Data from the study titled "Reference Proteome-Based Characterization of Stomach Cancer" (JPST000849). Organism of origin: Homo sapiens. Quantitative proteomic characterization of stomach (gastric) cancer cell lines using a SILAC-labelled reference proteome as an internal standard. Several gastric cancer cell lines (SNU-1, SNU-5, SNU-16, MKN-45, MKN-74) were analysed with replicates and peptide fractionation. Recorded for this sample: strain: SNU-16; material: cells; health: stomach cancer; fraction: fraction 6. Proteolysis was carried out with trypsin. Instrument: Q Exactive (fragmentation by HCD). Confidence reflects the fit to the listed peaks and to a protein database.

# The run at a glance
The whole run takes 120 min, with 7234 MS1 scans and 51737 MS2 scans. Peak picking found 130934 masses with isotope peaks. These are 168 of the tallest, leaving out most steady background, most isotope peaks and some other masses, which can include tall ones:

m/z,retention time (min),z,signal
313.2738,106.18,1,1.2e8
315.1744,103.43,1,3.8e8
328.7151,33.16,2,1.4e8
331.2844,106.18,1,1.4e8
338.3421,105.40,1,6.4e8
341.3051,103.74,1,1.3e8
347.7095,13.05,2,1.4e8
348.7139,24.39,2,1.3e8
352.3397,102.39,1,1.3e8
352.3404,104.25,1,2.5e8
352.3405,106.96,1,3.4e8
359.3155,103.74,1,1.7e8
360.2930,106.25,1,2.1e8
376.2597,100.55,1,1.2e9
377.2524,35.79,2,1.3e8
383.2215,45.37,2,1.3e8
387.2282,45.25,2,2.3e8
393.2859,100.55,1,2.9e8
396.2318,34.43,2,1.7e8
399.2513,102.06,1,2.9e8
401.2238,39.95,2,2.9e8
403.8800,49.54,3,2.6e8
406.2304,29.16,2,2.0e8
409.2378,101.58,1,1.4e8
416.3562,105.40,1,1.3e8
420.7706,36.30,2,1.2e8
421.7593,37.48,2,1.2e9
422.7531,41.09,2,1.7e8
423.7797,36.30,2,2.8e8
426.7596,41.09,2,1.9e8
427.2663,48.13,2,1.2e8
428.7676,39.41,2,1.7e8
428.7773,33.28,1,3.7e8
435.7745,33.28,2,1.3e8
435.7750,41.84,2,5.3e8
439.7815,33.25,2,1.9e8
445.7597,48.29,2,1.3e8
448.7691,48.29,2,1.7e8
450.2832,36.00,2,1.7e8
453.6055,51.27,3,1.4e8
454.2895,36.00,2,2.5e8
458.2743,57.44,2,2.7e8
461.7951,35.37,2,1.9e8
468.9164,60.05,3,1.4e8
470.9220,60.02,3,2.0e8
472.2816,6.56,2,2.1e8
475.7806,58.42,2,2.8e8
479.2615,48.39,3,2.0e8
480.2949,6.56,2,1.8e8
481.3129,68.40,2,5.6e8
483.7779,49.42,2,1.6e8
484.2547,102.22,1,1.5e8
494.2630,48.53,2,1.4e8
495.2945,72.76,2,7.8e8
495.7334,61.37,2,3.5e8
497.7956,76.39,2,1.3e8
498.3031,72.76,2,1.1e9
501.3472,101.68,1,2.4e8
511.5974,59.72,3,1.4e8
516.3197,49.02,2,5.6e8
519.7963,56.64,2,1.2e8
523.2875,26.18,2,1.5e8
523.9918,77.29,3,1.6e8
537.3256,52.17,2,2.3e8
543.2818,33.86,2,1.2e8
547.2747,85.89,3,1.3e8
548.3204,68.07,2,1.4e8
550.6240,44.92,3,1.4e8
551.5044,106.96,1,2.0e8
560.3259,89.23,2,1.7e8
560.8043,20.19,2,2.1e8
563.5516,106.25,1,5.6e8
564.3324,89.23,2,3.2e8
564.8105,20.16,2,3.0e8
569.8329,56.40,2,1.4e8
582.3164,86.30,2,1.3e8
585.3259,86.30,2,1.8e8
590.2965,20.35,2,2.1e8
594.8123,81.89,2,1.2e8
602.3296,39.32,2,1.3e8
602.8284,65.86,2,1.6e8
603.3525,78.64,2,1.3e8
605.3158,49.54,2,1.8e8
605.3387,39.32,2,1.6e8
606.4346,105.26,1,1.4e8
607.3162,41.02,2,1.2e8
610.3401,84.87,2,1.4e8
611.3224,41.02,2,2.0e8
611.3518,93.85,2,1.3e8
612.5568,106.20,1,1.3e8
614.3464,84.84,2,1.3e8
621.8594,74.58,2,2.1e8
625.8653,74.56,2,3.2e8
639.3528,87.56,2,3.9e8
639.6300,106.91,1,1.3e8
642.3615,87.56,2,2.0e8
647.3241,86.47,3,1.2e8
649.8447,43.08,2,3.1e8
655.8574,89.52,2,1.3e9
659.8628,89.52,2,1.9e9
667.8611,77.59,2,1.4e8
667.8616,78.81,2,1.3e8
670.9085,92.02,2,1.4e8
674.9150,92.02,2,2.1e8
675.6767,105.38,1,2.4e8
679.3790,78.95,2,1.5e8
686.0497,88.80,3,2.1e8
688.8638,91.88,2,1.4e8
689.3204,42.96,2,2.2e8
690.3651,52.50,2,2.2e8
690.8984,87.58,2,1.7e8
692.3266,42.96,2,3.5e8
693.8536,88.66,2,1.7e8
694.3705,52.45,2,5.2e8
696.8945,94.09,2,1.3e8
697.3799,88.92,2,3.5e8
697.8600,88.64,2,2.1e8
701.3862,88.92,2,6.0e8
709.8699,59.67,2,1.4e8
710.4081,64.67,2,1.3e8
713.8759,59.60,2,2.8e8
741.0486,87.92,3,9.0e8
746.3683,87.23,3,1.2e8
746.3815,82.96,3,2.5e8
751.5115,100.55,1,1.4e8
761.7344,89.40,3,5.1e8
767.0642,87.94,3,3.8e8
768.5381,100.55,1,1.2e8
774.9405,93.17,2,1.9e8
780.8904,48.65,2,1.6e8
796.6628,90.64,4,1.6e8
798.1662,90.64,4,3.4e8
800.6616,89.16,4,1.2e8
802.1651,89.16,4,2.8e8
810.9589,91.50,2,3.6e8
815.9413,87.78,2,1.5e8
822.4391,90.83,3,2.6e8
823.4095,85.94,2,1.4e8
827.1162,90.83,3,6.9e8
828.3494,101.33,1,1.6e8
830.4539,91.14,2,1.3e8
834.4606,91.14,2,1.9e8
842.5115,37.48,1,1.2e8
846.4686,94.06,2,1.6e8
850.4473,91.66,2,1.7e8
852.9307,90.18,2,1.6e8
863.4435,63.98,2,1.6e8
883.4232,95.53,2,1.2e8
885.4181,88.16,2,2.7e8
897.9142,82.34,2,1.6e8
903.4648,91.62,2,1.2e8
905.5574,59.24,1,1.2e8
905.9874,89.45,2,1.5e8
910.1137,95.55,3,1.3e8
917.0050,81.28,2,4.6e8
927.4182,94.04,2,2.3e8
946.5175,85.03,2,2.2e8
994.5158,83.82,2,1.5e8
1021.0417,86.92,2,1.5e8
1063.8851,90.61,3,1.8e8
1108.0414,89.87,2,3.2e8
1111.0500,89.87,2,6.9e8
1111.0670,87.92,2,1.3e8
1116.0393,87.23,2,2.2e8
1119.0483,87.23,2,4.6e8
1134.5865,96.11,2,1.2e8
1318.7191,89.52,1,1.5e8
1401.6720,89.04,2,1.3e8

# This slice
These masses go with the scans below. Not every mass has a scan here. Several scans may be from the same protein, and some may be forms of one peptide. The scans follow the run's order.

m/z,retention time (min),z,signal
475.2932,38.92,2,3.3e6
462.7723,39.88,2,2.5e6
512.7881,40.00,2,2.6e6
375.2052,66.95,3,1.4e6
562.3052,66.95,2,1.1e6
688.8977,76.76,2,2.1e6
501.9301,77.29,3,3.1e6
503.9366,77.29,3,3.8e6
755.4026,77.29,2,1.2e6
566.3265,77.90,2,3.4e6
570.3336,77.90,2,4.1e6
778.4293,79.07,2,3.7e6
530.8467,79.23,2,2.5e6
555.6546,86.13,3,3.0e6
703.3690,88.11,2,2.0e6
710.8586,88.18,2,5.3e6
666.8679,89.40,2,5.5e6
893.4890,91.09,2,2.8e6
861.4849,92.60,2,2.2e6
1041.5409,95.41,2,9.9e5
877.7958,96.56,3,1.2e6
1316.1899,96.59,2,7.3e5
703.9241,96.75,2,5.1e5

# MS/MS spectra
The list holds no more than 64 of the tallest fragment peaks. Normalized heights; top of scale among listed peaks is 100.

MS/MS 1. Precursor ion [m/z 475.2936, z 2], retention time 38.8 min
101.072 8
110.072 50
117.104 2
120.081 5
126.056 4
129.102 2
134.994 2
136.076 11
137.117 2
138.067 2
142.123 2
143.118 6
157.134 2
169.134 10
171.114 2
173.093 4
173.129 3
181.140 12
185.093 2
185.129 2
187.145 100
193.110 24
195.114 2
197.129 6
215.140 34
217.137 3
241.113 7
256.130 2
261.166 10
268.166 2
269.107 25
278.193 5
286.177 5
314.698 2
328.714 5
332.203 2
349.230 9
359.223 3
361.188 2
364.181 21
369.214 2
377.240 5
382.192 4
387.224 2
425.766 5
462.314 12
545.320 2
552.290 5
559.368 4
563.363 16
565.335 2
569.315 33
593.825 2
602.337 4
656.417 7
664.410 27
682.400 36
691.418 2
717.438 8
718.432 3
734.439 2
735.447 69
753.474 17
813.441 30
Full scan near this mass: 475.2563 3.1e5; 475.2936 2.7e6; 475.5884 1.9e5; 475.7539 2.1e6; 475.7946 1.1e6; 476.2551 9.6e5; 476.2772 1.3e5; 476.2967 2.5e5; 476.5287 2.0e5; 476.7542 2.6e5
Top candidate: TLATTLAPR[Label:13C(6)] (0.99)
Protein: HEAT repeat-containing protein 1 (HEATR1, Q9H583)
Fragment ions:
101.072 8 ?
110.072 50 ?
117.104 2 ?
120.081 5 ?
126.056 4 ?
129.102 2 ?
134.994 2 ?
136.076 11 ?
137.117 2 ?
138.067 2 ?
142.123 2 ?
143.118 6 ?
157.134 2 internal-LA-CO
169.134 10 ?
171.114 2 ?
173.093 4 internal-AT
173.129 3 ?
181.140 12 y1
185.093 2 ?
185.129 2 internal-LA
187.145 100 a2
193.110 24 ?
195.114 2 ?
197.129 6 b2-H2O
215.140 34 b2
217.137 3 ?
241.113 7 ?
256.130 2 ?
261.166 10 y2-NH3
268.166 2 b3-H2O
269.107 25 ?
278.193 5 y2
286.177 5 b3
314.698 2 ?
328.714 5 ?
332.203 2 y3-NH3
349.230 9 y3
359.223 3 y7-H2O++
361.188 2 ?
364.181 21 ?
369.214 2 b4-H2O
377.240 5 ?
382.192 4 ?
387.224 2 b4
425.766 5 ?
462.314 12 y4
545.320 2 ?
552.290 5 ?
559.368 4 ?
563.363 16 y5
565.335 2 ?
569.315 33 ?
593.825 2 ?
602.337 4 ?
656.417 7 ?
664.410 27 y6
682.400 36 ?
691.418 2 ?
717.438 8 y7-H2O
718.432 3 ?
734.439 2 ?
735.447 69 y7
753.474 17 ?
813.441 30 ?

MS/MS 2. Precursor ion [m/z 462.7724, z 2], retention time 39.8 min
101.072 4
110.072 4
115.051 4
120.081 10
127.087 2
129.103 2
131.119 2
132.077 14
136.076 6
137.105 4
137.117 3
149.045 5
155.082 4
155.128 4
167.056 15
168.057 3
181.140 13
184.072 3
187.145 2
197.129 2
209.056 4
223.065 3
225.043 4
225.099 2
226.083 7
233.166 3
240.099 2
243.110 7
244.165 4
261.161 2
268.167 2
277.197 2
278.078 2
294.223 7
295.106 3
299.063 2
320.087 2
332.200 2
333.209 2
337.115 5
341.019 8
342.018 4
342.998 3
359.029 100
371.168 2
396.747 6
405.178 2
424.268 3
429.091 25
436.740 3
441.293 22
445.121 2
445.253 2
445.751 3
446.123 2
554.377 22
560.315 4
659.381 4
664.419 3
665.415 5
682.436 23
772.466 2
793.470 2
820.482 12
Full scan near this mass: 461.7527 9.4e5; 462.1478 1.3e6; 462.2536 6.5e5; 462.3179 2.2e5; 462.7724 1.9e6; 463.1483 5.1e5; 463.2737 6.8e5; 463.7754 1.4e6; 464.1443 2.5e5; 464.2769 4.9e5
Top candidate: NQQIFLR[Label:13C(6)] (0.99)
Protein: Growth factor receptor-bound protein 2 (GRB2, P62993)
Fragment ions:
101.072 4 imm Q
110.072 4 ?
115.051 4 ?
120.081 10 imm F
127.087 2 ?
129.103 2 ?
131.119 2 ?
132.077 14 ?
136.076 6 ?
137.105 4 ?
137.117 3 ?
149.045 5 ?
155.082 4 ?
155.128 4 ?
167.056 15 ?
168.057 3 ?
181.140 13 y1
184.072 3 ?
187.145 2 ?
197.129 2 ?
209.056 4 ?
223.065 3 ?
225.043 4 ?
225.099 2 b2-H2O
226.083 7 b2-NH3
233.166 3 ?
240.099 2 ?
243.110 7 b2
244.165 4 ?
261.161 2 ?
268.167 2 ?
277.197 2 y2-NH3
278.078 2 ?
294.223 7 y2
295.106 3 ?
299.063 2 ?
320.087 2 ?
332.200 2 ?
333.209 2 y5-NH3++
337.115 5 ?
341.019 8 ?
342.018 4 ?
342.998 3 ?
359.029 100 ?
371.168 2 b3
396.747 6 ?
405.178 2 ?
424.268 3 y3-NH3
429.091 25 ?
436.740 3 ?
441.293 22 y3
445.121 2 ?
445.253 2 ?
445.751 3 ?
446.123 2 ?
554.377 22 y4
560.315 4 ?
659.381 4 ?
664.419 3 ?
665.415 5 y5-NH3
682.436 23 y5
772.466 2 ?
793.470 2 y6-NH3
820.482 12 ?

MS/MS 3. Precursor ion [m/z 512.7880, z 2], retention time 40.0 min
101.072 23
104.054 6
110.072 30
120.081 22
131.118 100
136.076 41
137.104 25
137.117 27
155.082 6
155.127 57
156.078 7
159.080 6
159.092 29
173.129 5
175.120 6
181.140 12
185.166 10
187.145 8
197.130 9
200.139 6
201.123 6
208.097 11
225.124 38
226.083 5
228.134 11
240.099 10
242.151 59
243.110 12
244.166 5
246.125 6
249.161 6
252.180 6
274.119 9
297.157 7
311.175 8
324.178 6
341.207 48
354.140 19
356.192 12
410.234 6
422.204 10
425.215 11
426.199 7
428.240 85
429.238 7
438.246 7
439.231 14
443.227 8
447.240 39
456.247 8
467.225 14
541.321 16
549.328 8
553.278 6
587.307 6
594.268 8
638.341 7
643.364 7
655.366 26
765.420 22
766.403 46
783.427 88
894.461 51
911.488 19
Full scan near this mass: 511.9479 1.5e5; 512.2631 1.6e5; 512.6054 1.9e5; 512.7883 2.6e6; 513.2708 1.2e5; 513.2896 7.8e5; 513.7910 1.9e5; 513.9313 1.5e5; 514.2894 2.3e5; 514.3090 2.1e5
Top candidate: LQQNISWK[Label:13C(6)15N(2)] (0.99)
Protein: HEAT repeat-containing protein 1 (HEATR1, Q9H583)
Fragment ions:
101.072 23 imm Q
104.054 6 ?
110.072 30 ?
120.081 22 ?
131.118 100 ?
136.076 41 ?
137.104 25 ?
137.117 27 y1-H2O
155.082 6 ?
155.127 57 y1
156.078 7 ?
159.080 6 ?
159.092 29 imm W
173.129 5 internal-IS-CO
175.120 6 ?
181.140 12 ?
185.166 10 ?
187.145 8 ?
197.130 9 ?
200.139 6 internal-NI-CO
201.123 6 internal-IS
208.097 11 ?
225.124 38 b2-NH3
226.083 5 ?
228.134 11 internal-NI
240.099 10 ?
242.151 59 b2
243.110 12 internal-QN
244.166 5 ?
246.125 6 internal-SW-CO
249.161 6 ?
252.180 6 ?
274.119 9 internal-SW
297.157 7 ?
311.175 8 ?
324.178 6 y2-NH3
341.207 48 y2
354.140 19 ?
356.192 12 internal-QNI
410.234 6 ?
422.204 10 ?
425.215 11 ?
426.199 7 ?
428.240 85 y3
429.238 7 ?
438.246 7 ?
439.231 14 ?
443.227 8 internal-QNIS
447.240 39 y7-H2O++
456.247 8 y7++
467.225 14 b4-NH3
541.321 16 y4
549.328 8 ?
553.278 6 ?
587.307 6 ?
594.268 8 ?
638.341 7 y5-NH3
643.364 7 ?
655.366 26 y5
765.420 22 y6-H2O
766.403 46 y6-NH3
783.427 88 y6
894.461 51 y7-NH3
911.488 19 y7

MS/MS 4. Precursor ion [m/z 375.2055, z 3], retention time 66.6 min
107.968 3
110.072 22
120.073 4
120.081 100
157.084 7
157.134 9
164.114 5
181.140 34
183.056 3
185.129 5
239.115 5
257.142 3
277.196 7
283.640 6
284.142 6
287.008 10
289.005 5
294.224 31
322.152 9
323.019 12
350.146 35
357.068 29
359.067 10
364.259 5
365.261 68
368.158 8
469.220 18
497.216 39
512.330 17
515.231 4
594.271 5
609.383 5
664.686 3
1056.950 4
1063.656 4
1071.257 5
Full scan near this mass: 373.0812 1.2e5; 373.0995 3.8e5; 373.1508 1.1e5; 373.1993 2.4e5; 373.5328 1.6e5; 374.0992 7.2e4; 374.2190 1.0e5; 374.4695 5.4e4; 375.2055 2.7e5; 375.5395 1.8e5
Top candidate: ETHFPFAIR[Label:13C(6)] (0.99)
Protein: HEAT repeat-containing protein 1 (HEATR1, Q9H583)
Fragment ions:
107.968 3 ?
110.072 22 imm H
120.073 4 ?
120.081 100 imm F
157.084 7 ?
157.134 9 internal-AI-CO
164.114 5 y1-NH3
181.140 34 y1
183.056 3 ?
185.129 5 internal-AI
239.115 5 internal-TH
257.142 3 ?
277.196 7 y2-NH3
283.640 6 ?
284.142 6 ?
287.008 10 ?
289.005 5 ?
294.224 31 y2
322.152 9 ?
323.019 12 ?
350.146 35 b3-H2O
357.068 29 ?
359.067 10 ?
364.259 5 ?
365.261 68 y3
368.158 8 b3
469.220 18 ?
497.216 39 b4-H2O
512.330 17 y4
515.231 4 b4
594.271 5 b5-H2O
609.383 5 y5
664.686 3 ?
1056.950 4 ?
1063.656 4 ?
1071.257 5 ?

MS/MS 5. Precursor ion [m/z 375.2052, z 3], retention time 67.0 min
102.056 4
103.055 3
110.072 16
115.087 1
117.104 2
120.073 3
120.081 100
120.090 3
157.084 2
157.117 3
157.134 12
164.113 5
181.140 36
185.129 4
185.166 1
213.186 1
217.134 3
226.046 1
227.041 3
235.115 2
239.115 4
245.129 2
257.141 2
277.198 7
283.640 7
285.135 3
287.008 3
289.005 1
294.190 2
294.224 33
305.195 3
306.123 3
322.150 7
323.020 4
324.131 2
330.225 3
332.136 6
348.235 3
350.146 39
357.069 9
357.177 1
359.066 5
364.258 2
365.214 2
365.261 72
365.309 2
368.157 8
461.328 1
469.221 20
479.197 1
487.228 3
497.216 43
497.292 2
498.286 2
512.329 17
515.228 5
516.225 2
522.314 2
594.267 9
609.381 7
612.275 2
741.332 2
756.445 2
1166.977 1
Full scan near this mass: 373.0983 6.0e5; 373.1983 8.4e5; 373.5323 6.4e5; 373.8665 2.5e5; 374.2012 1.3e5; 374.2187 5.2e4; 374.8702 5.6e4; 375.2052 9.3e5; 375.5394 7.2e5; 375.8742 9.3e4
Same precursor as scan 4 and at about the same time. Shared peaks include scan 4's b3, b4, y1, y2, y3, y4 and y5.
Top candidate: ETHFPFAIR[Label:13C(6)] (0.99)
Protein: HEAT repeat-containing protein 1 (HEATR1, Q9H583)
Fragment ions:
102.056 4 a1
103.055 3 ?
110.072 16 imm H
115.087 1 ?
117.104 2 ?
120.073 3 ?
120.081 100 imm F
120.090 3 ?
157.084 2 ?
157.117 3 ?
157.134 12 internal-AI-CO
164.113 5 y1-NH3
181.140 36 y1
185.129 4 internal-AI
185.166 1 ?
213.186 1 ?
217.134 3 internal-FP-CO
226.046 1 ?
227.041 3 ?
235.115 2 ?
239.115 4 internal-TH
245.129 2 internal-FP
257.141 2 internal-HF-CO
277.198 7 y2-NH3
283.640 7 ?
285.135 3 internal-HF
287.008 3 ?
289.005 1 ?
294.190 2 ?
294.224 33 y2
305.195 3 y5++
306.123 3 ?
322.150 7 ?
323.020 4 ?
324.131 2 ?
330.225 3 ?
332.136 6 ?
348.235 3 y3-NH3
350.146 39 b3-H2O
357.069 9 ?
357.177 1 ?
359.066 5 ?
364.258 2 ?
365.214 2 ?
365.261 72 y3
365.309 2 ?
368.157 8 b3
461.328 1 ?
469.221 20 ?
479.197 1 ?
487.228 3 a4
497.216 43 b4-H2O
497.292 2 ?
498.286 2 ?
512.329 17 y4
515.228 5 b4
516.225 2 ?
522.314 2 ?
594.267 9 b5-H2O
609.381 7 y5
612.275 2 b5
741.332 2 b6-H2O
756.445 2 y6
1166.977 1 ?

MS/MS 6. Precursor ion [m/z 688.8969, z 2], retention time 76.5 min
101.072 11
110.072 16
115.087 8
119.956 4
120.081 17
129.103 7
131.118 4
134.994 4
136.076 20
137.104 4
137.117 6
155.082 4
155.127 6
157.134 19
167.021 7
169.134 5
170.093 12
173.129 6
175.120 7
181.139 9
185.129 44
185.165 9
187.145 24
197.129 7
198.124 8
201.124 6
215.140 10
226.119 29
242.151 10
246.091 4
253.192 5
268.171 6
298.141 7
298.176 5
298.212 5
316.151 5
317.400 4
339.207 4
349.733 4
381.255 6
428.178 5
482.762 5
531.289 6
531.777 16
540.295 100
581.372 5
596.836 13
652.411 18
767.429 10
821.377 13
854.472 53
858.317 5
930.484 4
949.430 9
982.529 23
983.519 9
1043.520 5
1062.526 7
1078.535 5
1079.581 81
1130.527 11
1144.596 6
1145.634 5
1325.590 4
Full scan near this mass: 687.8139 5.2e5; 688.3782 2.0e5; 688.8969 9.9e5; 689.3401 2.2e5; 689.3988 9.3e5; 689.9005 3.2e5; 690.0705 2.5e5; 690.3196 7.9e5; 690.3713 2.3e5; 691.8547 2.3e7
Top candidate: LALPQSDASLLSR[Label:13C(6)] (0.99)
Protein: HEAT repeat-containing protein 1 (HEATR1, Q9H583)
Fragment ions:
101.072 11 imm Q
110.072 16 ?
115.087 8 ?
119.956 4 ?
120.081 17 ?
129.103 7 ?
131.118 4 ?
134.994 4 ?
136.076 20 ?
137.104 4 ?
137.117 6 ?
155.082 4 ?
155.127 6 ?
157.134 19 a2
167.021 7 ?
169.134 5 ?
170.093 12 ?
173.129 6 internal-SL-CO
175.120 7 ?
181.139 9 y1
185.129 44 b2
185.165 9 ?
187.145 24 ?
197.129 7 ?
198.124 8 internal-PQ-CO
201.124 6 internal-SL
215.140 10 ?
226.119 29 internal-PQ
242.151 10 ?
246.091 4 ?
253.192 5 ?
268.171 6 y2
298.141 7 ?
298.176 5 ?
298.212 5 b3
316.151 5 ?
317.400 4 ?
339.207 4 ?
349.733 4 ?
381.255 6 y3
428.178 5 internal-PQSD
482.762 5 y9-H2O++
531.289 6 y10-H2O++
531.777 16 y10-NH3++
540.295 100 y10++
581.372 5 y5
596.836 13 y11++
652.411 18 y6
767.429 10 y7
821.377 13 ?
854.472 53 y8
858.317 5 ?
930.484 4 ?
949.430 9 ?
982.529 23 y9
983.519 9 ?
1043.520 5 ?
1062.526 7 ?
1078.535 5 ?
1079.581 81 y10
1130.527 11 ?
1144.596 6 ?
1145.634 5 ?
1325.590 4 ?

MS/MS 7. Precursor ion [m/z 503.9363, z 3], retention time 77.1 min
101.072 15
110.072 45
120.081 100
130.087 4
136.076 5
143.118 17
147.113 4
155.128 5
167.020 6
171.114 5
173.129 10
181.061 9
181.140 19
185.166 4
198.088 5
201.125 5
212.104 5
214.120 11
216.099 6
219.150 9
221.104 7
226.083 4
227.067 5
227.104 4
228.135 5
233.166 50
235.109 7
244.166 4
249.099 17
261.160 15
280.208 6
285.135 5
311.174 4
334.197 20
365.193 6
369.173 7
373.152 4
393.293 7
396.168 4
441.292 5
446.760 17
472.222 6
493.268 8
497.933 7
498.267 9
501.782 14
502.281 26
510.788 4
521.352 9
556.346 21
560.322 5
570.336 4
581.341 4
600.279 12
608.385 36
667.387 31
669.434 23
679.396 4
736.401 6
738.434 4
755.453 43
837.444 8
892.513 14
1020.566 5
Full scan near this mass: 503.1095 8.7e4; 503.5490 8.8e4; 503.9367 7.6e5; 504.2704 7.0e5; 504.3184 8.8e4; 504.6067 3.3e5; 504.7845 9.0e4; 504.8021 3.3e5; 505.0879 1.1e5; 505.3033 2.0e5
Top candidate: QDFVQHFSQIVR[Label:13C(6)] (0.99)
Protein: Farnesyl pyrophosphate synthase (FDPS, P14324)
Fragment ions:
101.072 15 a1
110.072 45 imm H
120.081 100 imm F
130.087 4 ?
136.076 5 ?
143.118 17 ?
147.113 4 ?
155.128 5 ?
167.020 6 ?
171.114 5 ?
173.129 10 ?
181.061 9 ?
181.140 19 y1
185.166 4 ?
198.088 5 ?
201.125 5 ?
212.104 5 ?
214.120 11 ?
216.099 6 a2
219.150 9 ?
221.104 7 ?
226.083 4 b2-H2O
227.067 5 b2-NH3
227.104 4 ?
228.135 5 internal-VQ
233.166 50 ?
235.109 7 internal-FS
244.166 4 ?
249.099 17 ?
261.160 15 ?
280.208 6 y2
285.135 5 internal-HF
311.174 4 ?
334.197 20 ?
365.193 6 internal-VQH
369.173 7 b6-H2O++
373.152 4 b3-H2O
393.293 7 y3
396.168 4 ?
441.292 5 ?
446.760 17 y7++
472.222 6 b4-H2O
493.268 8 ?
497.933 7 precursor-H2O+++
498.267 9 precursor-H2O+++ iso1
501.782 14 y8-H2O++
502.281 26 y8-NH3++
510.788 4 y8++
521.352 9 y4
556.346 21 ?
560.322 5 y9++
570.336 4 ?
581.341 4 ?
600.279 12 b5-H2O
608.385 36 y5
667.387 31 ?
669.434 23 ?
679.396 4 ?
736.401 6 ?
738.434 4 ?
755.453 43 y6
837.444 8 ?
892.513 14 y7
1020.566 5 y8

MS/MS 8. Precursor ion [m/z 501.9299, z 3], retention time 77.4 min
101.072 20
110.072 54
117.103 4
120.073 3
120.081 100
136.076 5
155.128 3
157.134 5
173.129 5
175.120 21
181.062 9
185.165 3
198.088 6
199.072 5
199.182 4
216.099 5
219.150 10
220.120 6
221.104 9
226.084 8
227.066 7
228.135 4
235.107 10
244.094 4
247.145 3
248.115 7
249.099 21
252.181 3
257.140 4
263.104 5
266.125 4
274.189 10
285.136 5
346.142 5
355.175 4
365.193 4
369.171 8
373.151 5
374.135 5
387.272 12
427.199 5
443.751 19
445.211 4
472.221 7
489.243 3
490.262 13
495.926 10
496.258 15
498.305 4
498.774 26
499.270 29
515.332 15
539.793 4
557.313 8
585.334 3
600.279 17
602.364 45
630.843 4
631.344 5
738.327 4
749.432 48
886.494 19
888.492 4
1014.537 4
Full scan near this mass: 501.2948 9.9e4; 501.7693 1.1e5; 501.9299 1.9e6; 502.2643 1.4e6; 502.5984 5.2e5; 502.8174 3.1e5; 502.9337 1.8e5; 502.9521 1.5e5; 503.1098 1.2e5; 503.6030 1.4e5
Compared with scan 7, the neutral mass is about 6.02 Da lighter. Shifted by that mass: scan 7's y1 to 175.120, y2 to 274.189, y3 to 387.272, y4 to 515.332, y5 to 602.364.
Top candidate: QDFVQHFSQIVR (0.99)
Protein: Farnesyl pyrophosphate synthase (FDPS, P14324)
Fragment ions:
101.072 20 a1
110.072 54 imm H
117.103 4 ?
120.073 3 ?
120.081 100 imm F
136.076 5 ?
155.128 3 ?
157.134 5 ?
173.129 5 ?
175.120 21 y1
181.062 9 ?
185.165 3 ?
198.088 6 ?
199.072 5 ?
199.182 4 ?
216.099 5 a2
219.150 10 internal-FV-CO
220.120 6 ?
221.104 9 ?
226.084 8 b2-H2O
227.066 7 b2-NH3
228.135 4 internal-VQ
235.107 10 internal-FS
244.094 4 b2
247.145 3 internal-FV
248.115 7 ?
249.099 21 ?
252.181 3 ?
257.140 4 internal-HF-CO
263.104 5 internal-DF
266.125 4 internal-QH
274.189 10 y2
285.136 5 internal-HF
346.142 5 ?
355.175 4 ?
365.193 4 internal-VQH
369.171 8 b6-H2O++
373.151 5 b3-H2O
374.135 5 b3-NH3
387.272 12 y3
427.199 5 ?
443.751 19 y7++
445.211 4 ?
472.221 7 b4-H2O
489.243 3 ?
490.262 13 ?
495.926 10 precursor-H2O+++
496.258 15 precursor-NH3+++
498.305 4 y4-NH3
498.774 26 y8-H2O++
499.270 29 y8-NH3++
515.332 15 y4
539.793 4 ?
557.313 8 y9++
585.334 3 y5-NH3
600.279 17 b5-H2O
602.364 45 y5
630.843 4 y10++
631.344 5 y10++ iso1
738.327 4 b6-NH3
749.432 48 y6
886.494 19 y7
888.492 4 ?
1014.537 4 ?

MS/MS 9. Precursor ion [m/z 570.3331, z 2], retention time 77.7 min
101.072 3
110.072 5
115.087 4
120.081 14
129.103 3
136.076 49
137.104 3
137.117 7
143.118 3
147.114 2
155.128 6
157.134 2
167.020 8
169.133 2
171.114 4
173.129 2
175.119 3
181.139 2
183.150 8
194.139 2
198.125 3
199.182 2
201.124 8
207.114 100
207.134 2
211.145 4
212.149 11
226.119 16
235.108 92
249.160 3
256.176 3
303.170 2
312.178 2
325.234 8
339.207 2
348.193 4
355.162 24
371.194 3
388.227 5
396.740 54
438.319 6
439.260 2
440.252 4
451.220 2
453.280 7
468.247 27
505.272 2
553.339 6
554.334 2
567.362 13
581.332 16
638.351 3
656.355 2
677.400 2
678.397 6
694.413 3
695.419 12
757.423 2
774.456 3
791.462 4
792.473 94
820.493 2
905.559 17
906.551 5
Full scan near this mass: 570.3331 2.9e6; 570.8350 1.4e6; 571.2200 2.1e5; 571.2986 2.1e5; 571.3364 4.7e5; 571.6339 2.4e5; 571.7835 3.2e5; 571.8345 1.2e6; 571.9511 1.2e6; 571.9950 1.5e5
Top candidate: AYLPQELLGK[Label:13C(6)15N(2)] (0.99)
Protein: Small ribosomal subunit protein mS29 (DAP3, P51398)
Fragment ions:
101.072 3 imm Q
110.072 5 ?
115.087 4 ?
120.081 14 ?
129.103 3 ?
136.076 49 imm Y
137.104 3 ?
137.117 7 y1-H2O
143.118 3 internal-LG-CO
147.114 2 ?
155.128 6 y1
157.134 2 ?
167.020 8 ?
169.133 2 ?
171.114 4 internal-LG
173.129 2 ?
175.119 3 ?
181.139 2 ?
183.150 8 internal-LP-CO
194.139 2 y2-H2O
198.125 3 internal-PQ-CO
199.182 2 ?
201.124 8 ?
207.114 100 a2
207.134 2 ?
211.145 4 internal-LP
212.149 11 y2
226.119 16 internal-PQ
235.108 92 b2
249.160 3 ?
256.176 3 ?
303.170 2 ?
312.178 2 ?
325.234 8 y3
339.207 2 y6-H2O++
348.193 4 b3
355.162 24 internal-PQE
371.194 3 internal-QEL
388.227 5 y7-NH3++
396.740 54 y7++
438.319 6 y4
439.260 2 ?
440.252 4 ?
451.220 2 ?
453.280 7 y8++
468.247 27 internal-LPQE
505.272 2 ?
553.339 6 ?
554.334 2 ?
567.362 13 y5
581.332 16 internal-PQELL
638.351 3 internal-PQELLG
656.355 2 ?
677.400 2 ?
678.397 6 y6-NH3
694.413 3 ?
695.419 12 y6
757.423 2 ?
774.456 3 y7-H2O
791.462 4 ?
792.473 94 y7
820.493 2 ?
905.559 17 y8
906.551 5 ?

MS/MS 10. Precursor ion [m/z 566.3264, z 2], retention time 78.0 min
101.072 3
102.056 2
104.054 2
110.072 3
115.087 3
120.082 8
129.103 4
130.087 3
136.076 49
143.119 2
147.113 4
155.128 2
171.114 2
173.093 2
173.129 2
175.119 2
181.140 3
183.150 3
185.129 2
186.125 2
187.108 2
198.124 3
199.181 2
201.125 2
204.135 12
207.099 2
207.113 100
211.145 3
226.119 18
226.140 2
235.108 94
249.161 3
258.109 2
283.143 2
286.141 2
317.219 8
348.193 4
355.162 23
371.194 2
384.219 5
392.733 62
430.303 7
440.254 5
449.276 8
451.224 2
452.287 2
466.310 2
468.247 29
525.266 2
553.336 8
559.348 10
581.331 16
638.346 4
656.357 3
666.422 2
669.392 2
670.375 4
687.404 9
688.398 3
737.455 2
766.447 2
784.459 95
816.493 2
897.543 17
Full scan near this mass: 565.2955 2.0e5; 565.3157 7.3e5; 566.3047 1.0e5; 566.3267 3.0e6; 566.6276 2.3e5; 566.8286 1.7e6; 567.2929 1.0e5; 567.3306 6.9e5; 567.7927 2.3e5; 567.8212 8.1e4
Relative to scan 9, this peptide measures about 8.01 Da lighter. Shared peaks include scan 9's b2 and b3. Shifted by that mass: scan 9's y1 to 147.113, y2 to 204.135, y3 to 317.219, y4 to 430.303, y5 to 559.348.
Top candidate: AYLPQELLGK (0.99)
Protein: Small ribosomal subunit protein mS29 (DAP3, P51398)
Fragment ions:
101.072 3 imm Q
102.056 2 imm E
104.054 2 ?
110.072 3 ?
115.087 3 ?
120.082 8 ?
129.103 4 y1-H2O
130.087 3 y1-NH3
136.076 49 imm Y
143.119 2 internal-LG-CO
147.113 4 y1
155.128 2 ?
171.114 2 internal-LG
173.093 2 ?
173.129 2 ?
175.119 2 ?
181.140 3 ?
183.150 3 internal-LP-CO
185.129 2 ?
186.125 2 y2-H2O
187.108 2 y2-NH3
198.124 3 internal-PQ-CO
199.181 2 ?
201.125 2 ?
204.135 12 y2
207.099 2 ?
207.113 100 a2
211.145 3 internal-LP
226.119 18 internal-PQ
226.140 2 ?
235.108 94 b2
249.161 3 ?
258.109 2 internal-QE
283.143 2 ?
286.141 2 ?
317.219 8 y3
348.193 4 b3
355.162 23 internal-PQE
371.194 2 internal-QEL
384.219 5 y7-NH3++
392.733 62 y7++
430.303 7 y4
440.254 5 ?
449.276 8 y8++
451.224 2 ?
452.287 2 ?
466.310 2 ?
468.247 29 internal-LPQE
525.266 2 ?
553.336 8 ?
559.348 10 y5
581.331 16 internal-PQELL
638.346 4 ?
656.357 3 ?
666.422 2 ?
669.392 2 y6-H2O
670.375 4 y6-NH3
687.404 9 y6
688.398 3 ?
737.455 2 ?
766.447 2 y7-H2O
784.459 95 y7
816.493 2 ?
897.543 17 y8

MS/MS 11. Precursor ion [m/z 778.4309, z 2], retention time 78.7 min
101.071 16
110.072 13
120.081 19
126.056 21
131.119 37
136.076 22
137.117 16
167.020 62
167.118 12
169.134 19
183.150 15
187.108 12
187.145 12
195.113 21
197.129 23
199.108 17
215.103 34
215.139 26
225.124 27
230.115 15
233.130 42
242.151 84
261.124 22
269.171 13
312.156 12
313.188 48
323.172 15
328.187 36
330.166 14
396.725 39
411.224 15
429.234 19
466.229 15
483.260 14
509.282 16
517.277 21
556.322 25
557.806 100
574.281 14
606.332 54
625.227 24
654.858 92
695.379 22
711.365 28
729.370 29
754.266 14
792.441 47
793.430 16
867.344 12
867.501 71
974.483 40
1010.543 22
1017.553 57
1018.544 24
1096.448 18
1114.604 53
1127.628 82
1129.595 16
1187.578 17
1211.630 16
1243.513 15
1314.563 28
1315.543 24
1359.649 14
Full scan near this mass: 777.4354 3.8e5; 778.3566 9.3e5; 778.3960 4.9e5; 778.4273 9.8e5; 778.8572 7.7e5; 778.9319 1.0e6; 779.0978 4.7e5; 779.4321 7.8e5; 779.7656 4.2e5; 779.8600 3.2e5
Top candidate: VDLTPYPTISSINK[Label:13C(6)15N(2)] (0.80)
Protein: Maleylacetoacetate isomerase (GSTZ1, O43708), if the peptide is right
Fragment ions:
101.071 16 ?
110.072 13 ?
120.081 19 ?
126.056 21 ?
131.119 37 ?
136.076 22 imm Y
137.117 16 y1-H2O
167.020 62 ?
167.118 12 ?
169.134 19 ?
183.150 15 ?
187.108 12 a2
187.145 12 ?
195.113 21 ?
197.129 23 ?
199.108 17 ?
215.103 34 b2
215.139 26 ?
225.124 27 ?
230.115 15 ?
233.130 42 ?
242.151 84 ?
261.124 22 ?
269.171 13 y2
312.156 12 internal-DLT-H2O
313.188 48 ?
323.172 15 ?
328.187 36 b3
330.166 14 internal-DLT
396.725 39 ?
411.224 15 b4-H2O
429.234 19 b4
466.229 15 ?
483.260 14 ?
509.282 16 ?
517.277 21 ?
556.322 25 y5
557.806 100 ?
574.281 14 ?
606.332 54 y11-NH3++
625.227 24 ?
654.858 92 ?
695.379 22 ?
711.365 28 ?
729.370 29 ?
754.266 14 ?
792.441 47 ?
793.430 16 ?
867.344 12 ?
867.501 71 y8
974.483 40 ?
1010.543 22 ?
1017.553 57 ?
1018.544 24 ?
1096.448 18 ?
1114.604 53 ?
1127.628 82 y10
1129.595 16 ?
1187.578 17 ?
1211.630 16 y11-NH3
1243.513 15 ?
1314.563 28 ?
1315.543 24 ?
1359.649 14 ?

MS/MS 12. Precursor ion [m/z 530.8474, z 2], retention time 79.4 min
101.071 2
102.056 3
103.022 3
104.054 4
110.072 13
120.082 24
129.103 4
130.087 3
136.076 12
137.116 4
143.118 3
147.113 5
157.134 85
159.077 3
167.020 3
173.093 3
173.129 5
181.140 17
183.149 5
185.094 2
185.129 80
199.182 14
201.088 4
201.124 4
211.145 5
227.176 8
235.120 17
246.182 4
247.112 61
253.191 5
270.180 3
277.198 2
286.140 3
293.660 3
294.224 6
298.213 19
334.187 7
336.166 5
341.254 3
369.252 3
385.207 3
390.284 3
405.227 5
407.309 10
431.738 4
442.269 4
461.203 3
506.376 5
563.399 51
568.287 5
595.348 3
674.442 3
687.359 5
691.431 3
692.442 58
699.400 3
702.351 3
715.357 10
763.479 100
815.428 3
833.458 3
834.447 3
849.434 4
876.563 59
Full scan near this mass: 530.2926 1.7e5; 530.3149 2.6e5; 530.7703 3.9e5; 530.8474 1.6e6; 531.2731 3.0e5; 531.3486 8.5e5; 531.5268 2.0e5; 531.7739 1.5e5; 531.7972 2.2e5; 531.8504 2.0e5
Top candidate: ALLAEGVILR[Label:13C(6)] (0.99)
Protein: Small ribosomal subunit protein mS23 (MRPS23, Q9Y3D9)
Fragment ions:
101.071 2 ?
102.056 3 imm E
103.022 3 ?
104.054 4 ?
110.072 13 ?
120.082 24 ?
129.103 4 ?
130.087 3 ?
136.076 12 ?
137.116 4 ?
143.118 3 ?
147.113 5 ?
157.134 85 a2
159.077 3 ?
167.020 3 ?
173.093 3 internal-AE-CO
173.129 5 ?
181.140 17 y1
183.149 5 ?
185.094 2 ?
185.129 80 b2
199.182 14 internal-LL-CO
201.088 4 internal-AE
201.124 4 ?
211.145 5 ?
227.176 8 internal-LL
235.120 17 ?
246.182 4 ?
247.112 61 ?
253.191 5 ?
270.180 3 internal-GVI
277.198 2 y2-NH3
286.140 3 internal-EGV
293.660 3 ?
294.224 6 y2
298.213 19 b3
334.187 7 ?
336.166 5 ?
341.254 3 a4
369.252 3 b4
385.207 3 ?
390.284 3 y3-NH3
405.227 5 ?
407.309 10 y3
431.738 4 ?
442.269 4 ?
461.203 3 ?
506.376 5 y4
563.399 51 y5
568.287 5 ?
595.348 3 ?
674.442 3 ?
687.359 5 ?
691.431 3 ?
692.442 58 y6
699.400 3 ?
702.351 3 ?
715.357 10 ?
763.479 100 y7
815.428 3 ?
833.458 3 ?
834.447 3 ?
849.434 4 ?
876.563 59 y8

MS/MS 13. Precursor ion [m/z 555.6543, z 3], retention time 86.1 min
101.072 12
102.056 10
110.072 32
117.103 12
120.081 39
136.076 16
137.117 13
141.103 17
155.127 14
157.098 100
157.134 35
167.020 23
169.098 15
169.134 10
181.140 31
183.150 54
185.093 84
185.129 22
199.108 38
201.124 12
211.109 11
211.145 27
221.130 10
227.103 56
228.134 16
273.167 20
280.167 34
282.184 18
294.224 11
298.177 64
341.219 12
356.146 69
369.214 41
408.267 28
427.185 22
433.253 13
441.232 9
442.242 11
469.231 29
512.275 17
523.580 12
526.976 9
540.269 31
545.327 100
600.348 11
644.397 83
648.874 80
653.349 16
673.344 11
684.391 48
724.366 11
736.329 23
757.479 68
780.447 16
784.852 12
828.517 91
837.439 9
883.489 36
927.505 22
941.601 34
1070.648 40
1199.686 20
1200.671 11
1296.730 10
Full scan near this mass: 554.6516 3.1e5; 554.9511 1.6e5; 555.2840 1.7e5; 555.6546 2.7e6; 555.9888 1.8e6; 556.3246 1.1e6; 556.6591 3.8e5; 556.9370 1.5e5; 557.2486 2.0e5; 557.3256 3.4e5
Top candidate: SPIAPEELALVHNLR[Label:13C(6)] (0.99)
Protein: Small ribosomal subunit protein mS29 (DAP3, P51398)
Fragment ions:
101.072 12 ?
102.056 10 imm E
110.072 32 imm H
117.103 12 ?
120.081 39 ?
136.076 16 ?
137.117 13 ?
141.103 17 internal-AP-CO
155.127 14 ?
157.098 100 a2
157.134 35 internal-IA-CO
167.020 23 ?
169.098 15 internal-AP
169.134 10 ?
181.140 31 y1
183.150 54 internal-PI-CO
185.093 84 b2
185.129 22 internal-IA
199.108 38 internal-PE-CO
201.124 12 ?
211.109 11 ?
211.145 27 internal-PI
221.130 10 ?
227.103 56 internal-PE
228.134 16 internal-NL
273.167 20 y4++
280.167 34 b3-H2O
282.184 18 internal-PIA
294.224 11 y2
298.177 64 b3
341.219 12 a4
356.146 69 internal-PEE
369.214 41 b4
408.267 28 y3
427.185 22 internal-APEE
433.253 13 ?
441.232 9 ?
442.242 11 ?
469.231 29 internal-PEEL
512.275 17 ?
523.580 12 ?
526.976 9 ?
540.269 31 internal-PEELA
545.327 100 y4
600.348 11 y10++
644.397 83 y5
648.874 80 y11++
653.349 16 internal-PEELAL
673.344 11 ?
684.391 48 y12++
724.366 11 ?
736.329 23 ?
757.479 68 y6
780.447 16 ?
784.852 12 ?
828.517 91 y7
837.439 9 b8
883.489 36 ?
927.505 22 ?
941.601 34 y8
1070.648 40 y9
1199.686 20 y10
1200.671 11 ?
1296.730 10 y11

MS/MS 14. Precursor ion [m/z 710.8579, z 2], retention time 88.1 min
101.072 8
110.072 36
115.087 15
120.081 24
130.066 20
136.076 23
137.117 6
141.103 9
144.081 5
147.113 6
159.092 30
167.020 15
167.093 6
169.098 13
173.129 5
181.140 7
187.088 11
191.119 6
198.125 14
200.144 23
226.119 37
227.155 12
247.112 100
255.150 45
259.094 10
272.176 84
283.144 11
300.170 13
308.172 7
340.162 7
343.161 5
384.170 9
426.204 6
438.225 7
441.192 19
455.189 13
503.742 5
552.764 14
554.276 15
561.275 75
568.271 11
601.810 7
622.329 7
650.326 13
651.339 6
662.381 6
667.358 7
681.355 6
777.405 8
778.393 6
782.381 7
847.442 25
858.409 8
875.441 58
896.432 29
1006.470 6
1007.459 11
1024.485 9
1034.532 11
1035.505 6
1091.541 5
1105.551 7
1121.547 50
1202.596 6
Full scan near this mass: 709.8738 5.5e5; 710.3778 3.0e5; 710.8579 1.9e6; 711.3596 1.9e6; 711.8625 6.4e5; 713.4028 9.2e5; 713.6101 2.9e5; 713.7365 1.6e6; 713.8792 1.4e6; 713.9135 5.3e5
Top candidate: WLPQNDLLGHPM (0.99)
Protein: UDP-glucuronosyltransferase 1A1 (UGT1A1, P22309) (or a close relative)
Fragment ions:
101.072 8 imm Q
110.072 36 imm H
115.087 15 ?
120.081 24 ?
130.066 20 ?
136.076 23 ?
137.117 6 ?
141.103 9 ?
144.081 5 ?
147.113 6 ?
159.092 30 imm W
167.020 15 ?
167.093 6 ?
169.098 13 ?
173.129 5 ?
181.140 7 ?
187.088 11 ?
191.119 6 ?
198.125 14 internal-PQ-CO
200.144 23 ?
226.119 37 internal-PQ
227.155 12 ?
247.112 100 y2
255.150 45 ?
259.094 10 ?
272.176 84 a2
283.144 11 ?
300.170 13 b2
308.172 7 internal-LGH
340.162 7 internal-PQN
343.161 5 internal-NDL
384.170 9 y3
426.204 6 ?
438.225 7 ?
441.192 19 y4
455.189 13 internal-PQND
503.742 5 y9-H2O++
552.764 14 y10-NH3++
554.276 15 y5
561.275 75 y10++
568.271 11 internal-PQNDL
601.810 7 ?
622.329 7 ?
650.326 13 ?
651.339 6 ?
662.381 6 ?
667.358 7 y6
681.355 6 internal-PQNDLL
777.405 8 ?
778.393 6 ?
782.381 7 y7
847.442 25 ?
858.409 8 ?
875.441 58 ?
896.432 29 y8
1006.470 6 y9-H2O
1007.459 11 y9-NH3
1024.485 9 y9
1034.532 11 ?
1035.505 6 ?
1091.541 5 ?
1105.551 7 ?
1121.547 50 y10
1202.596 6 ?

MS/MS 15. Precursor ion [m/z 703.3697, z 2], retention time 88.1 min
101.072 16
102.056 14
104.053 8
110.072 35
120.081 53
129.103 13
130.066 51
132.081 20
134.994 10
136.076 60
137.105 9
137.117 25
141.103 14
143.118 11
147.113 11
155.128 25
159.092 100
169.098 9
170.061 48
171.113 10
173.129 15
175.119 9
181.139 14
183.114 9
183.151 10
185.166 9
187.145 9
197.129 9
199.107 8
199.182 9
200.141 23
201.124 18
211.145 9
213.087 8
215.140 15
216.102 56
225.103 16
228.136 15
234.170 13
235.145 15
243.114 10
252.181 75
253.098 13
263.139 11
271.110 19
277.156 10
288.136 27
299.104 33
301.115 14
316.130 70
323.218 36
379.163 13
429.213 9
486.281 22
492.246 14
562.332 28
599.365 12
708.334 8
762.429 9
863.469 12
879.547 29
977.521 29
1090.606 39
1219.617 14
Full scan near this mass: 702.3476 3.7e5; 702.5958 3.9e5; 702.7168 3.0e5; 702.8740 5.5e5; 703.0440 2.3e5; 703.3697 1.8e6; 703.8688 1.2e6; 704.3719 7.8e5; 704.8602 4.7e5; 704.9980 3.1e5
Top candidate: WELNTYLYAPK[Label:13C(6)15N(2)] (0.99)
Protein: Protein O-GlcNAcase (OGA, O60502)
Fragment ions:
101.072 16 ?
102.056 14 imm E
104.053 8 ?
110.072 35 ?
120.081 53 ?
129.103 13 ?
130.066 51 ?
132.081 20 ?
134.994 10 ?
136.076 60 imm Y
137.105 9 ?
137.117 25 y1-H2O
141.103 14 ?
143.118 11 ?
147.113 11 ?
155.128 25 y1
159.092 100 imm W
169.098 9 ?
170.061 48 ?
171.113 10 ?
173.129 15 ?
175.119 9 ?
181.139 14 ?
183.114 9 ?
183.151 10 ?
185.166 9 ?
187.145 9 ?
197.129 9 ?
199.107 8 ?
199.182 9 ?
200.141 23 ?
201.124 18 ?
211.145 9 ?
213.087 8 ?
215.140 15 ?
216.102 56 ?
225.103 16 ?
228.136 15 ?
234.170 13 y2-H2O
235.145 15 ?
243.114 10 ?
252.181 75 y2
253.098 13 ?
263.139 11 ?
271.110 19 ?
277.156 10 ?
288.136 27 a2
299.104 33 ?
301.115 14 ?
316.130 70 b2
323.218 36 y3
379.163 13 internal-NTY
429.213 9 b3
486.281 22 y4
492.246 14 internal-LNTY
562.332 28 ?
599.365 12 y5
708.334 8 ?
762.429 9 y6
863.469 12 y7
879.547 29 ?
977.521 29 y8
1090.606 39 y9
1219.617 14 ?

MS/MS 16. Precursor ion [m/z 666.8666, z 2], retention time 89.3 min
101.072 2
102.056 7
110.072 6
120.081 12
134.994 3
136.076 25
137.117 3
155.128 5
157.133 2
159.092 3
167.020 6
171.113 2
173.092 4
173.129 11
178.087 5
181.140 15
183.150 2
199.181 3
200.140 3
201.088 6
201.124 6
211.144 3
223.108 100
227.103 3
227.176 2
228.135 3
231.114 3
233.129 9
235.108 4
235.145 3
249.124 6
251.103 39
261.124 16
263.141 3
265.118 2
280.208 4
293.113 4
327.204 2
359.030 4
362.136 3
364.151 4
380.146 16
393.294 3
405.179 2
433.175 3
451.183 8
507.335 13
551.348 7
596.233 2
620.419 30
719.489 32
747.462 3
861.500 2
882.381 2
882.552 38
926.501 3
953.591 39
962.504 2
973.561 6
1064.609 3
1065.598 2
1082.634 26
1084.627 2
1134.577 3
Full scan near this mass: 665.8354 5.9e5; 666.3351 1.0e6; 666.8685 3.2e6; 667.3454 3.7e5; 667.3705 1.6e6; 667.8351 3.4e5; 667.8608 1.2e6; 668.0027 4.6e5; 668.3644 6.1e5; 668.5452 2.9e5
Top candidate: SYEAYVLNIVR[Label:13C(6)] (0.99)
Protein: Sodium/potassium-transporting ATPase subunit beta-1 (ATP1B1, P05026)
Fragment ions:
101.072 2 ?
102.056 7 imm E
110.072 6 ?
120.081 12 ?
134.994 3 ?
136.076 25 imm Y
137.117 3 ?
155.128 5 ?
157.133 2 ?
159.092 3 ?
167.020 6 ?
171.113 2 ?
173.092 4 internal-EA-CO
173.129 11 ?
178.087 5 ?
181.140 15 y1
183.150 2 ?
199.181 3 ?
200.140 3 internal-LN-CO
201.088 6 internal-EA
201.124 6 ?
211.144 3 ?
223.108 100 a2
227.103 3 ?
227.176 2 ?
228.135 3 internal-LN
231.114 3 ?
233.129 9 ?
235.108 4 internal-AY
235.145 3 internal-YV-CO
249.124 6 ?
251.103 39 b2
261.124 16 ?
263.141 3 internal-YV
265.118 2 internal-YE-CO
280.208 4 y2
293.113 4 internal-YE
327.204 2 internal-VLN
359.030 4 ?
362.136 3 b3-H2O
364.151 4 internal-YEA
380.146 16 b3
393.294 3 y3
405.179 2 ?
433.175 3 b4-H2O
451.183 8 b4
507.335 13 y4
551.348 7 ?
596.233 2 b5-H2O
620.419 30 y5
719.489 32 y6
747.462 3 ?
861.500 2 ?
882.381 2 ?
882.552 38 y7
926.501 3 ?
953.591 39 y8
962.504 2 ?
973.561 6 ?
1064.609 3 ?
1065.598 2 y9-NH3
1082.634 26 y9
1084.627 2 ?
1134.577 3 b10-H2O

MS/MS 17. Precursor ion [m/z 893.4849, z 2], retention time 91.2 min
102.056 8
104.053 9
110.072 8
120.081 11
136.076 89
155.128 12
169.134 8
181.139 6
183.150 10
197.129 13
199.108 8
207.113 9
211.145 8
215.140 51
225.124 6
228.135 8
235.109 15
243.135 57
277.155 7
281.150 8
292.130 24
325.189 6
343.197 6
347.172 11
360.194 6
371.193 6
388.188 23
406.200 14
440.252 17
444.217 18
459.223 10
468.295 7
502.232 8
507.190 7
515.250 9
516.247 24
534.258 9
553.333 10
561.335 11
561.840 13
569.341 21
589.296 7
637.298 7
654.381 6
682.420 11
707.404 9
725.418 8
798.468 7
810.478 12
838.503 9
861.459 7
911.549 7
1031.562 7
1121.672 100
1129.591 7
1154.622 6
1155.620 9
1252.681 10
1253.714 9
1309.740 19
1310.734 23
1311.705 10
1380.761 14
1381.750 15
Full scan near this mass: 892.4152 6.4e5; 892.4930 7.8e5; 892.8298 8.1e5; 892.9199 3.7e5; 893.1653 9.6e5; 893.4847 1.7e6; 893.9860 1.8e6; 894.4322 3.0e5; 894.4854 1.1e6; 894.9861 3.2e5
Top candidate: ELYAGMPTIQITALEK[Label:13C(6)15N(2)] (0.99)
Protein: HEAT repeat-containing protein 1 (HEATR1, Q9H583)
Fragment ions:
102.056 8 a1
104.053 9 imm M
110.072 8 ?
120.081 11 ?
136.076 89 imm Y
155.128 12 y1
169.134 8 ?
181.139 6 ?
183.150 10 ?
197.129 13 ?
199.108 8 internal-PT
207.113 9 internal-YA-CO
211.145 8 ?
215.140 51 a2
225.124 6 b2-H2O
228.135 8 ?
235.109 15 internal-YA
243.135 57 b2
277.155 7 internal-LY
281.150 8 ?
292.130 24 internal-YAG
325.189 6 internal-TIQ-H2O
343.197 6 internal-TIQ
347.172 11 ?
360.194 6 ?
371.193 6 ?
388.188 23 b3-H2O
406.200 14 b3
440.252 17 internal-PTIQ
444.217 18 ?
459.223 10 b4-H2O
468.295 7 y4
502.232 8 ?
507.190 7 ?
515.250 9 ?
516.247 24 b5-H2O
534.258 9 b5
553.333 10 internal-PTIQI
561.335 11 y10++
561.840 13 y10++ iso1
569.341 21 y5
589.296 7 ?
637.298 7 ?
654.381 6 internal-PTIQIT
682.420 11 y6
707.404 9 ?
725.418 8 ?
798.468 7 ?
810.478 12 y7
838.503 9 ?
861.459 7 ?
911.549 7 ?
1031.562 7 ?
1121.672 100 y10
1129.591 7 ?
1154.622 6 ?
1155.620 9 ?
1252.681 10 y11
1253.714 9 ?
1309.740 19 y12
1310.734 23 y12 iso1
1311.705 10 ?
1380.761 14 y13
1381.750 15 ?

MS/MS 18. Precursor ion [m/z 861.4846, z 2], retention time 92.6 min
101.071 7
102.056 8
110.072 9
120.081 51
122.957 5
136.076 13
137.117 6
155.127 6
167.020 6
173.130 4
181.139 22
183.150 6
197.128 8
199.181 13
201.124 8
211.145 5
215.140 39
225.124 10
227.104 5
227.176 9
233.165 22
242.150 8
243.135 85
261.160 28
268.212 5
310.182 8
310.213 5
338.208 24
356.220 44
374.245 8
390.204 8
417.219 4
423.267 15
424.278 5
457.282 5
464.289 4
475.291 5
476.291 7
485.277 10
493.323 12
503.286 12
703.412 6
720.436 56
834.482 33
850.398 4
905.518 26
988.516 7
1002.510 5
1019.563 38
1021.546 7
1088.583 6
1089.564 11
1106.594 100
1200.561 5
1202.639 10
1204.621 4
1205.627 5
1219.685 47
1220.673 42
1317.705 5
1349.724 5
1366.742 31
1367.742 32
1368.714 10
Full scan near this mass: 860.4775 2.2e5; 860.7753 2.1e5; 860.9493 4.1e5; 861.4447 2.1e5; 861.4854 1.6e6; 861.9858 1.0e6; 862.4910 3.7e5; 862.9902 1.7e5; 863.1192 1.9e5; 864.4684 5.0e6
Top candidate: ELLFLSNANPSLLER[Label:13C(6)] (0.99)
Protein: Small ribosomal subunit protein mS29 (DAP3, P51398)
Fragment ions:
101.071 7 ?
102.056 8 a1
110.072 9 ?
120.081 51 imm F
122.957 5 ?
136.076 13 ?
137.117 6 ?
155.127 6 ?
167.020 6 ?
173.130 4 internal-LS-CO
181.139 22 y1
183.150 6 ?
197.128 8 ?
199.181 13 internal-LL-CO
201.124 8 internal-LS
211.145 5 ?
215.140 39 a2
225.124 10 b2-H2O
227.104 5 ?
227.176 9 internal-LL
233.165 22 internal-LF-CO
242.150 8 ?
243.135 85 b2
261.160 28 internal-LF
268.212 5 ?
310.182 8 y2
310.213 5 ?
338.208 24 b3-H2O
356.220 44 b3
374.245 8 internal-LLF
390.204 8 ?
417.219 4 ?
423.267 15 y3
424.278 5 ?
457.282 5 ?
464.289 4 ?
475.291 5 a4
476.291 7 ?
485.277 10 b4-H2O
493.323 12 ?
503.286 12 b4
703.412 6 b6
720.436 56 y6
834.482 33 y7
850.398 4 ?
905.518 26 y8
988.516 7 ?
1002.510 5 ?
1019.563 38 y9
1021.546 7 ?
1088.583 6 y10-H2O
1089.564 11 y10-NH3
1106.594 100 y10
1200.561 5 ?
1202.639 10 y11-NH3
1204.621 4 ?
1205.627 5 ?
1219.685 47 y11
1220.673 42 ?
1317.705 5 ?
1349.724 5 y12-NH3
1366.742 31 y12
1367.742 32 y12 iso1
1368.714 10 ?

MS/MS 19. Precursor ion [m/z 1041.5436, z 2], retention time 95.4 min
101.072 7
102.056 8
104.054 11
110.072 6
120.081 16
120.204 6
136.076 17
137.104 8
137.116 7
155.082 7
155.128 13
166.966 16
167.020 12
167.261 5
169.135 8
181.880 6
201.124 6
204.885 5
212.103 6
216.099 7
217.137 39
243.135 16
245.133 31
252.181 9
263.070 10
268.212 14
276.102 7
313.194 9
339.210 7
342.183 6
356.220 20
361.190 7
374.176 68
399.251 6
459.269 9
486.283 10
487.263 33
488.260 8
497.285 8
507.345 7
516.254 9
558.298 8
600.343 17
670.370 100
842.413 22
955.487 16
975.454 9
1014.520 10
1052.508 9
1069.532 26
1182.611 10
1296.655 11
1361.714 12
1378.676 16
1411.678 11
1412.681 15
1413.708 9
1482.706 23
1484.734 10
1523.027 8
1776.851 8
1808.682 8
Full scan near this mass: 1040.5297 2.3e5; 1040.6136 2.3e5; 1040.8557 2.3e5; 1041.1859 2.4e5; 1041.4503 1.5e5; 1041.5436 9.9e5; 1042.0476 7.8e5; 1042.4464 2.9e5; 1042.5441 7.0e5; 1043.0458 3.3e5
Top candidate: MIELLADNINLGDPSSMLK[Label:13C(6)15N(2)] (0.99)
Protein: HEAT repeat-containing protein 1 (HEATR1, Q9H583)
Fragment ions:
101.072 7 ?
102.056 8 imm E
104.054 11 imm M
110.072 6 ?
120.081 16 ?
120.204 6 ?
136.076 17 ?
137.104 8 ?
137.116 7 y1-H2O
155.082 7 ?
155.128 13 y1
166.966 16 ?
167.020 12 ?
167.261 5 ?
169.135 8 ?
181.880 6 ?
201.124 6 ?
204.885 5 ?
212.103 6 ?
216.099 7 ?
217.137 39 a2
243.135 16 internal-IE
245.133 31 b2
252.181 9 ?
263.070 10 ?
268.212 14 y2
276.102 7 ?
313.194 9 ?
339.210 7 ?
342.183 6 ?
356.220 20 internal-IEL
361.190 7 ?
374.176 68 b3
399.251 6 y3
459.269 9 ?
486.283 10 y4
487.263 33 b4
488.260 8 ?
497.285 8 ?
507.345 7 ?
516.254 9 ?
558.298 8 ?
600.343 17 b5
670.370 100 y6
842.413 22 y8
955.487 16 y9
975.454 9 ?
1014.520 10 ?
1052.508 9 y10-NH3
1069.532 26 y10
1182.611 10 y11
1296.655 11 y12
1361.714 12 ?
1378.676 16 ?
1411.678 11 y13
1412.681 15 b13
1413.708 9 ?
1482.706 23 y14
1484.734 10 ?
1523.027 8 ?
1776.851 8 ?
1808.682 8 ?

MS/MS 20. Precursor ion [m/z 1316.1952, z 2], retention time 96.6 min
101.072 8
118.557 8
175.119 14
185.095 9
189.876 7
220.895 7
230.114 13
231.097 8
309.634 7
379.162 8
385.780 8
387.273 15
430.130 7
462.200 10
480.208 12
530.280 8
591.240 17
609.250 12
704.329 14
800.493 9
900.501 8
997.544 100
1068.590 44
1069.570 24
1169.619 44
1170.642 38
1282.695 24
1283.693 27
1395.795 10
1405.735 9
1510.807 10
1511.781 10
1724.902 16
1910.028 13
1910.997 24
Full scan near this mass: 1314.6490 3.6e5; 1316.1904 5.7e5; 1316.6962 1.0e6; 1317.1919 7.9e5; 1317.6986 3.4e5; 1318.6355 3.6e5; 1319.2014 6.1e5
Top candidate: SYQTEIGQTLDLLTAPQGNVDLVR (0.99)
Protein: Farnesyl pyrophosphate synthase (FDPS, P14324)
Fragment ions:
101.072 8 imm Q
118.557 8 ?
175.119 14 y1
185.095 9 ?
189.876 7 ?
220.895 7 ?
230.114 13 internal-QT
231.097 8 internal-TE
309.634 7 ?
379.162 8 b3
385.780 8 ?
387.273 15 y3
430.130 7 ?
462.200 10 b4-H2O
480.208 12 b4
530.280 8 ?
591.240 17 b5-H2O
609.250 12 b5
704.329 14 b6-H2O
800.493 9 ?
900.501 8 y8
997.544 100 y9
1068.590 44 y10
1069.570 24 ?
1169.619 44 y11
1170.642 38 ?
1282.695 24 y12
1283.693 27 y12 iso1
1395.795 10 y13
1405.735 9 ?
1510.807 10 y14
1511.781 10 ?
1724.902 16 ?
1910.028 13 y18
1910.997 24 ?

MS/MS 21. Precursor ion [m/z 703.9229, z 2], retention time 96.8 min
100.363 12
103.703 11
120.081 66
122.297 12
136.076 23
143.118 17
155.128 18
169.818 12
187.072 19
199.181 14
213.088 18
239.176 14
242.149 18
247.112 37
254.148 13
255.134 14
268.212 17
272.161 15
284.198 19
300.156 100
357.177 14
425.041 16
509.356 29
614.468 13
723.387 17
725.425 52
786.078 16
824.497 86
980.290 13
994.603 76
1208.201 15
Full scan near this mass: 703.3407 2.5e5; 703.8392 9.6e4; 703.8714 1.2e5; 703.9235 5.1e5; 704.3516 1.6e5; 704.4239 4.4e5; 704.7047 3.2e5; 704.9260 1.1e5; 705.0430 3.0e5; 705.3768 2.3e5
Top candidate: ADLLGIVSELQLK[Label:13C(6)15N(2)] (0.99)
Protein: Optineurin (OPTN, Q96CV9)
Fragment ions:
100.363 12 ?
103.703 11 ?
120.081 66 ?
122.297 12 ?
136.076 23 ?
143.118 17 ?
155.128 18 y1
169.818 12 ?
187.072 19 b2
199.181 14 ?
213.088 18 ?
239.176 14 ?
242.149 18 internal-LQ
247.112 37 ?
254.148 13 ?
255.134 14 ?
268.212 17 y2
272.161 15 a3
284.198 19 internal-LLG
300.156 100 b3
357.177 14 ?
425.041 16 ?
509.356 29 y4
614.468 13 ?
723.387 17 ?
725.425 52 y6
786.078 16 ?
824.497 86 y7
980.290 13 ?
994.603 76 y9
1208.201 15 ?

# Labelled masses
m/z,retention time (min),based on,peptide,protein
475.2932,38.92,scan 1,TLATTLAPR[Label:13C(6)],HEATR1
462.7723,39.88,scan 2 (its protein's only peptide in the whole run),NQQIFLR[Label:13C(6)],GRB2 (rests on one peptide)
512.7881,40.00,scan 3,LQQNISWK[Label:13C(6)15N(2)],HEATR1
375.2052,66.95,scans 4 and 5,ETHFPFAIR[Label:13C(6)],HEATR1
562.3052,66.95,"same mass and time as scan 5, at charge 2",ETHFPFAIR[Label:13C(6)],HEATR1
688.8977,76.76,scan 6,LALPQSDASLLSR[Label:13C(6)],HEATR1
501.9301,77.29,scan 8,QDFVQHFSQIVR,FDPS
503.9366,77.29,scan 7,QDFVQHFSQIVR[Label:13C(6)],FDPS
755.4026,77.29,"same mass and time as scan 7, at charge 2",QDFVQHFSQIVR[Label:13C(6)],FDPS
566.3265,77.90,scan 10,AYLPQELLGK,DAP3
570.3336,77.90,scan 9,AYLPQELLGK[Label:13C(6)15N(2)],DAP3
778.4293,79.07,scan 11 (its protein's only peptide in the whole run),VDLTPYPTISSINK[Label:13C(6)15N(2)] (uncertain),"GSTZ1, if the peptide is right (rests on one peptide)"
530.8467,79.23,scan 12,ALLAEGVILR[Label:13C(6)],MRPS23
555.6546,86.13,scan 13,SPIAPEELALVHNLR[Label:13C(6)],DAP3
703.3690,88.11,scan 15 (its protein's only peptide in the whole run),WELNTYLYAPK[Label:13C(6)15N(2)],OGA (rests on one peptide)
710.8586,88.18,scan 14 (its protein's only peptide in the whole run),WLPQNDLLGHPM,UGT1A1 (or a close relative) (rests on one peptide)
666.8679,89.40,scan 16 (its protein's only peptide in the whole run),SYEAYVLNIVR[Label:13C(6)],ATP1B1 (rests on one peptide)
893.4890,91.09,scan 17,ELYAGMPTIQITALEK[Label:13C(6)15N(2)],HEATR1
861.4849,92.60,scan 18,ELLFLSNANPSLLER[Label:13C(6)],DAP3
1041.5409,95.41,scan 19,MIELLADNINLGDPSSMLK[Label:13C(6)15N(2)],HEATR1
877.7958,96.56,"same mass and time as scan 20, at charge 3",SYQTEIGQTLDLLTAPQGNVDLVR,FDPS
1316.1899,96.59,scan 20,SYQTEIGQTLDLLTAPQGNVDLVR,FDPS
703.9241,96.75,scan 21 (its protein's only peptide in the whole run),ADLLGIVSELQLK[Label:13C(6)15N(2)],OPTN (rests on one peptide)

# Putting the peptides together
- Scans 1, 3, 4, 5, 6, 17 and 19: 6 peptides of HEAT repeat-containing protein 1 (HEATR1, Q9H583). These scans cover residues 11-23, 664-682, 720-728, 1094-1109, 1627-1634 and 1812-1820 of its 2144 residues.
- Scans 7, 8 and 20: 2 peptides of Farnesyl pyrophosphate synthase (FDPS, P14324). These scans cover residues 81-92 and 230-253 of its 419 residues.
- Scans 9, 10, 13 and 18: 3 peptides of Small ribosomal subunit protein mS29 (DAP3, P51398). These scans cover residues 280-294, 322-331 and 379-393 of its 398 residues.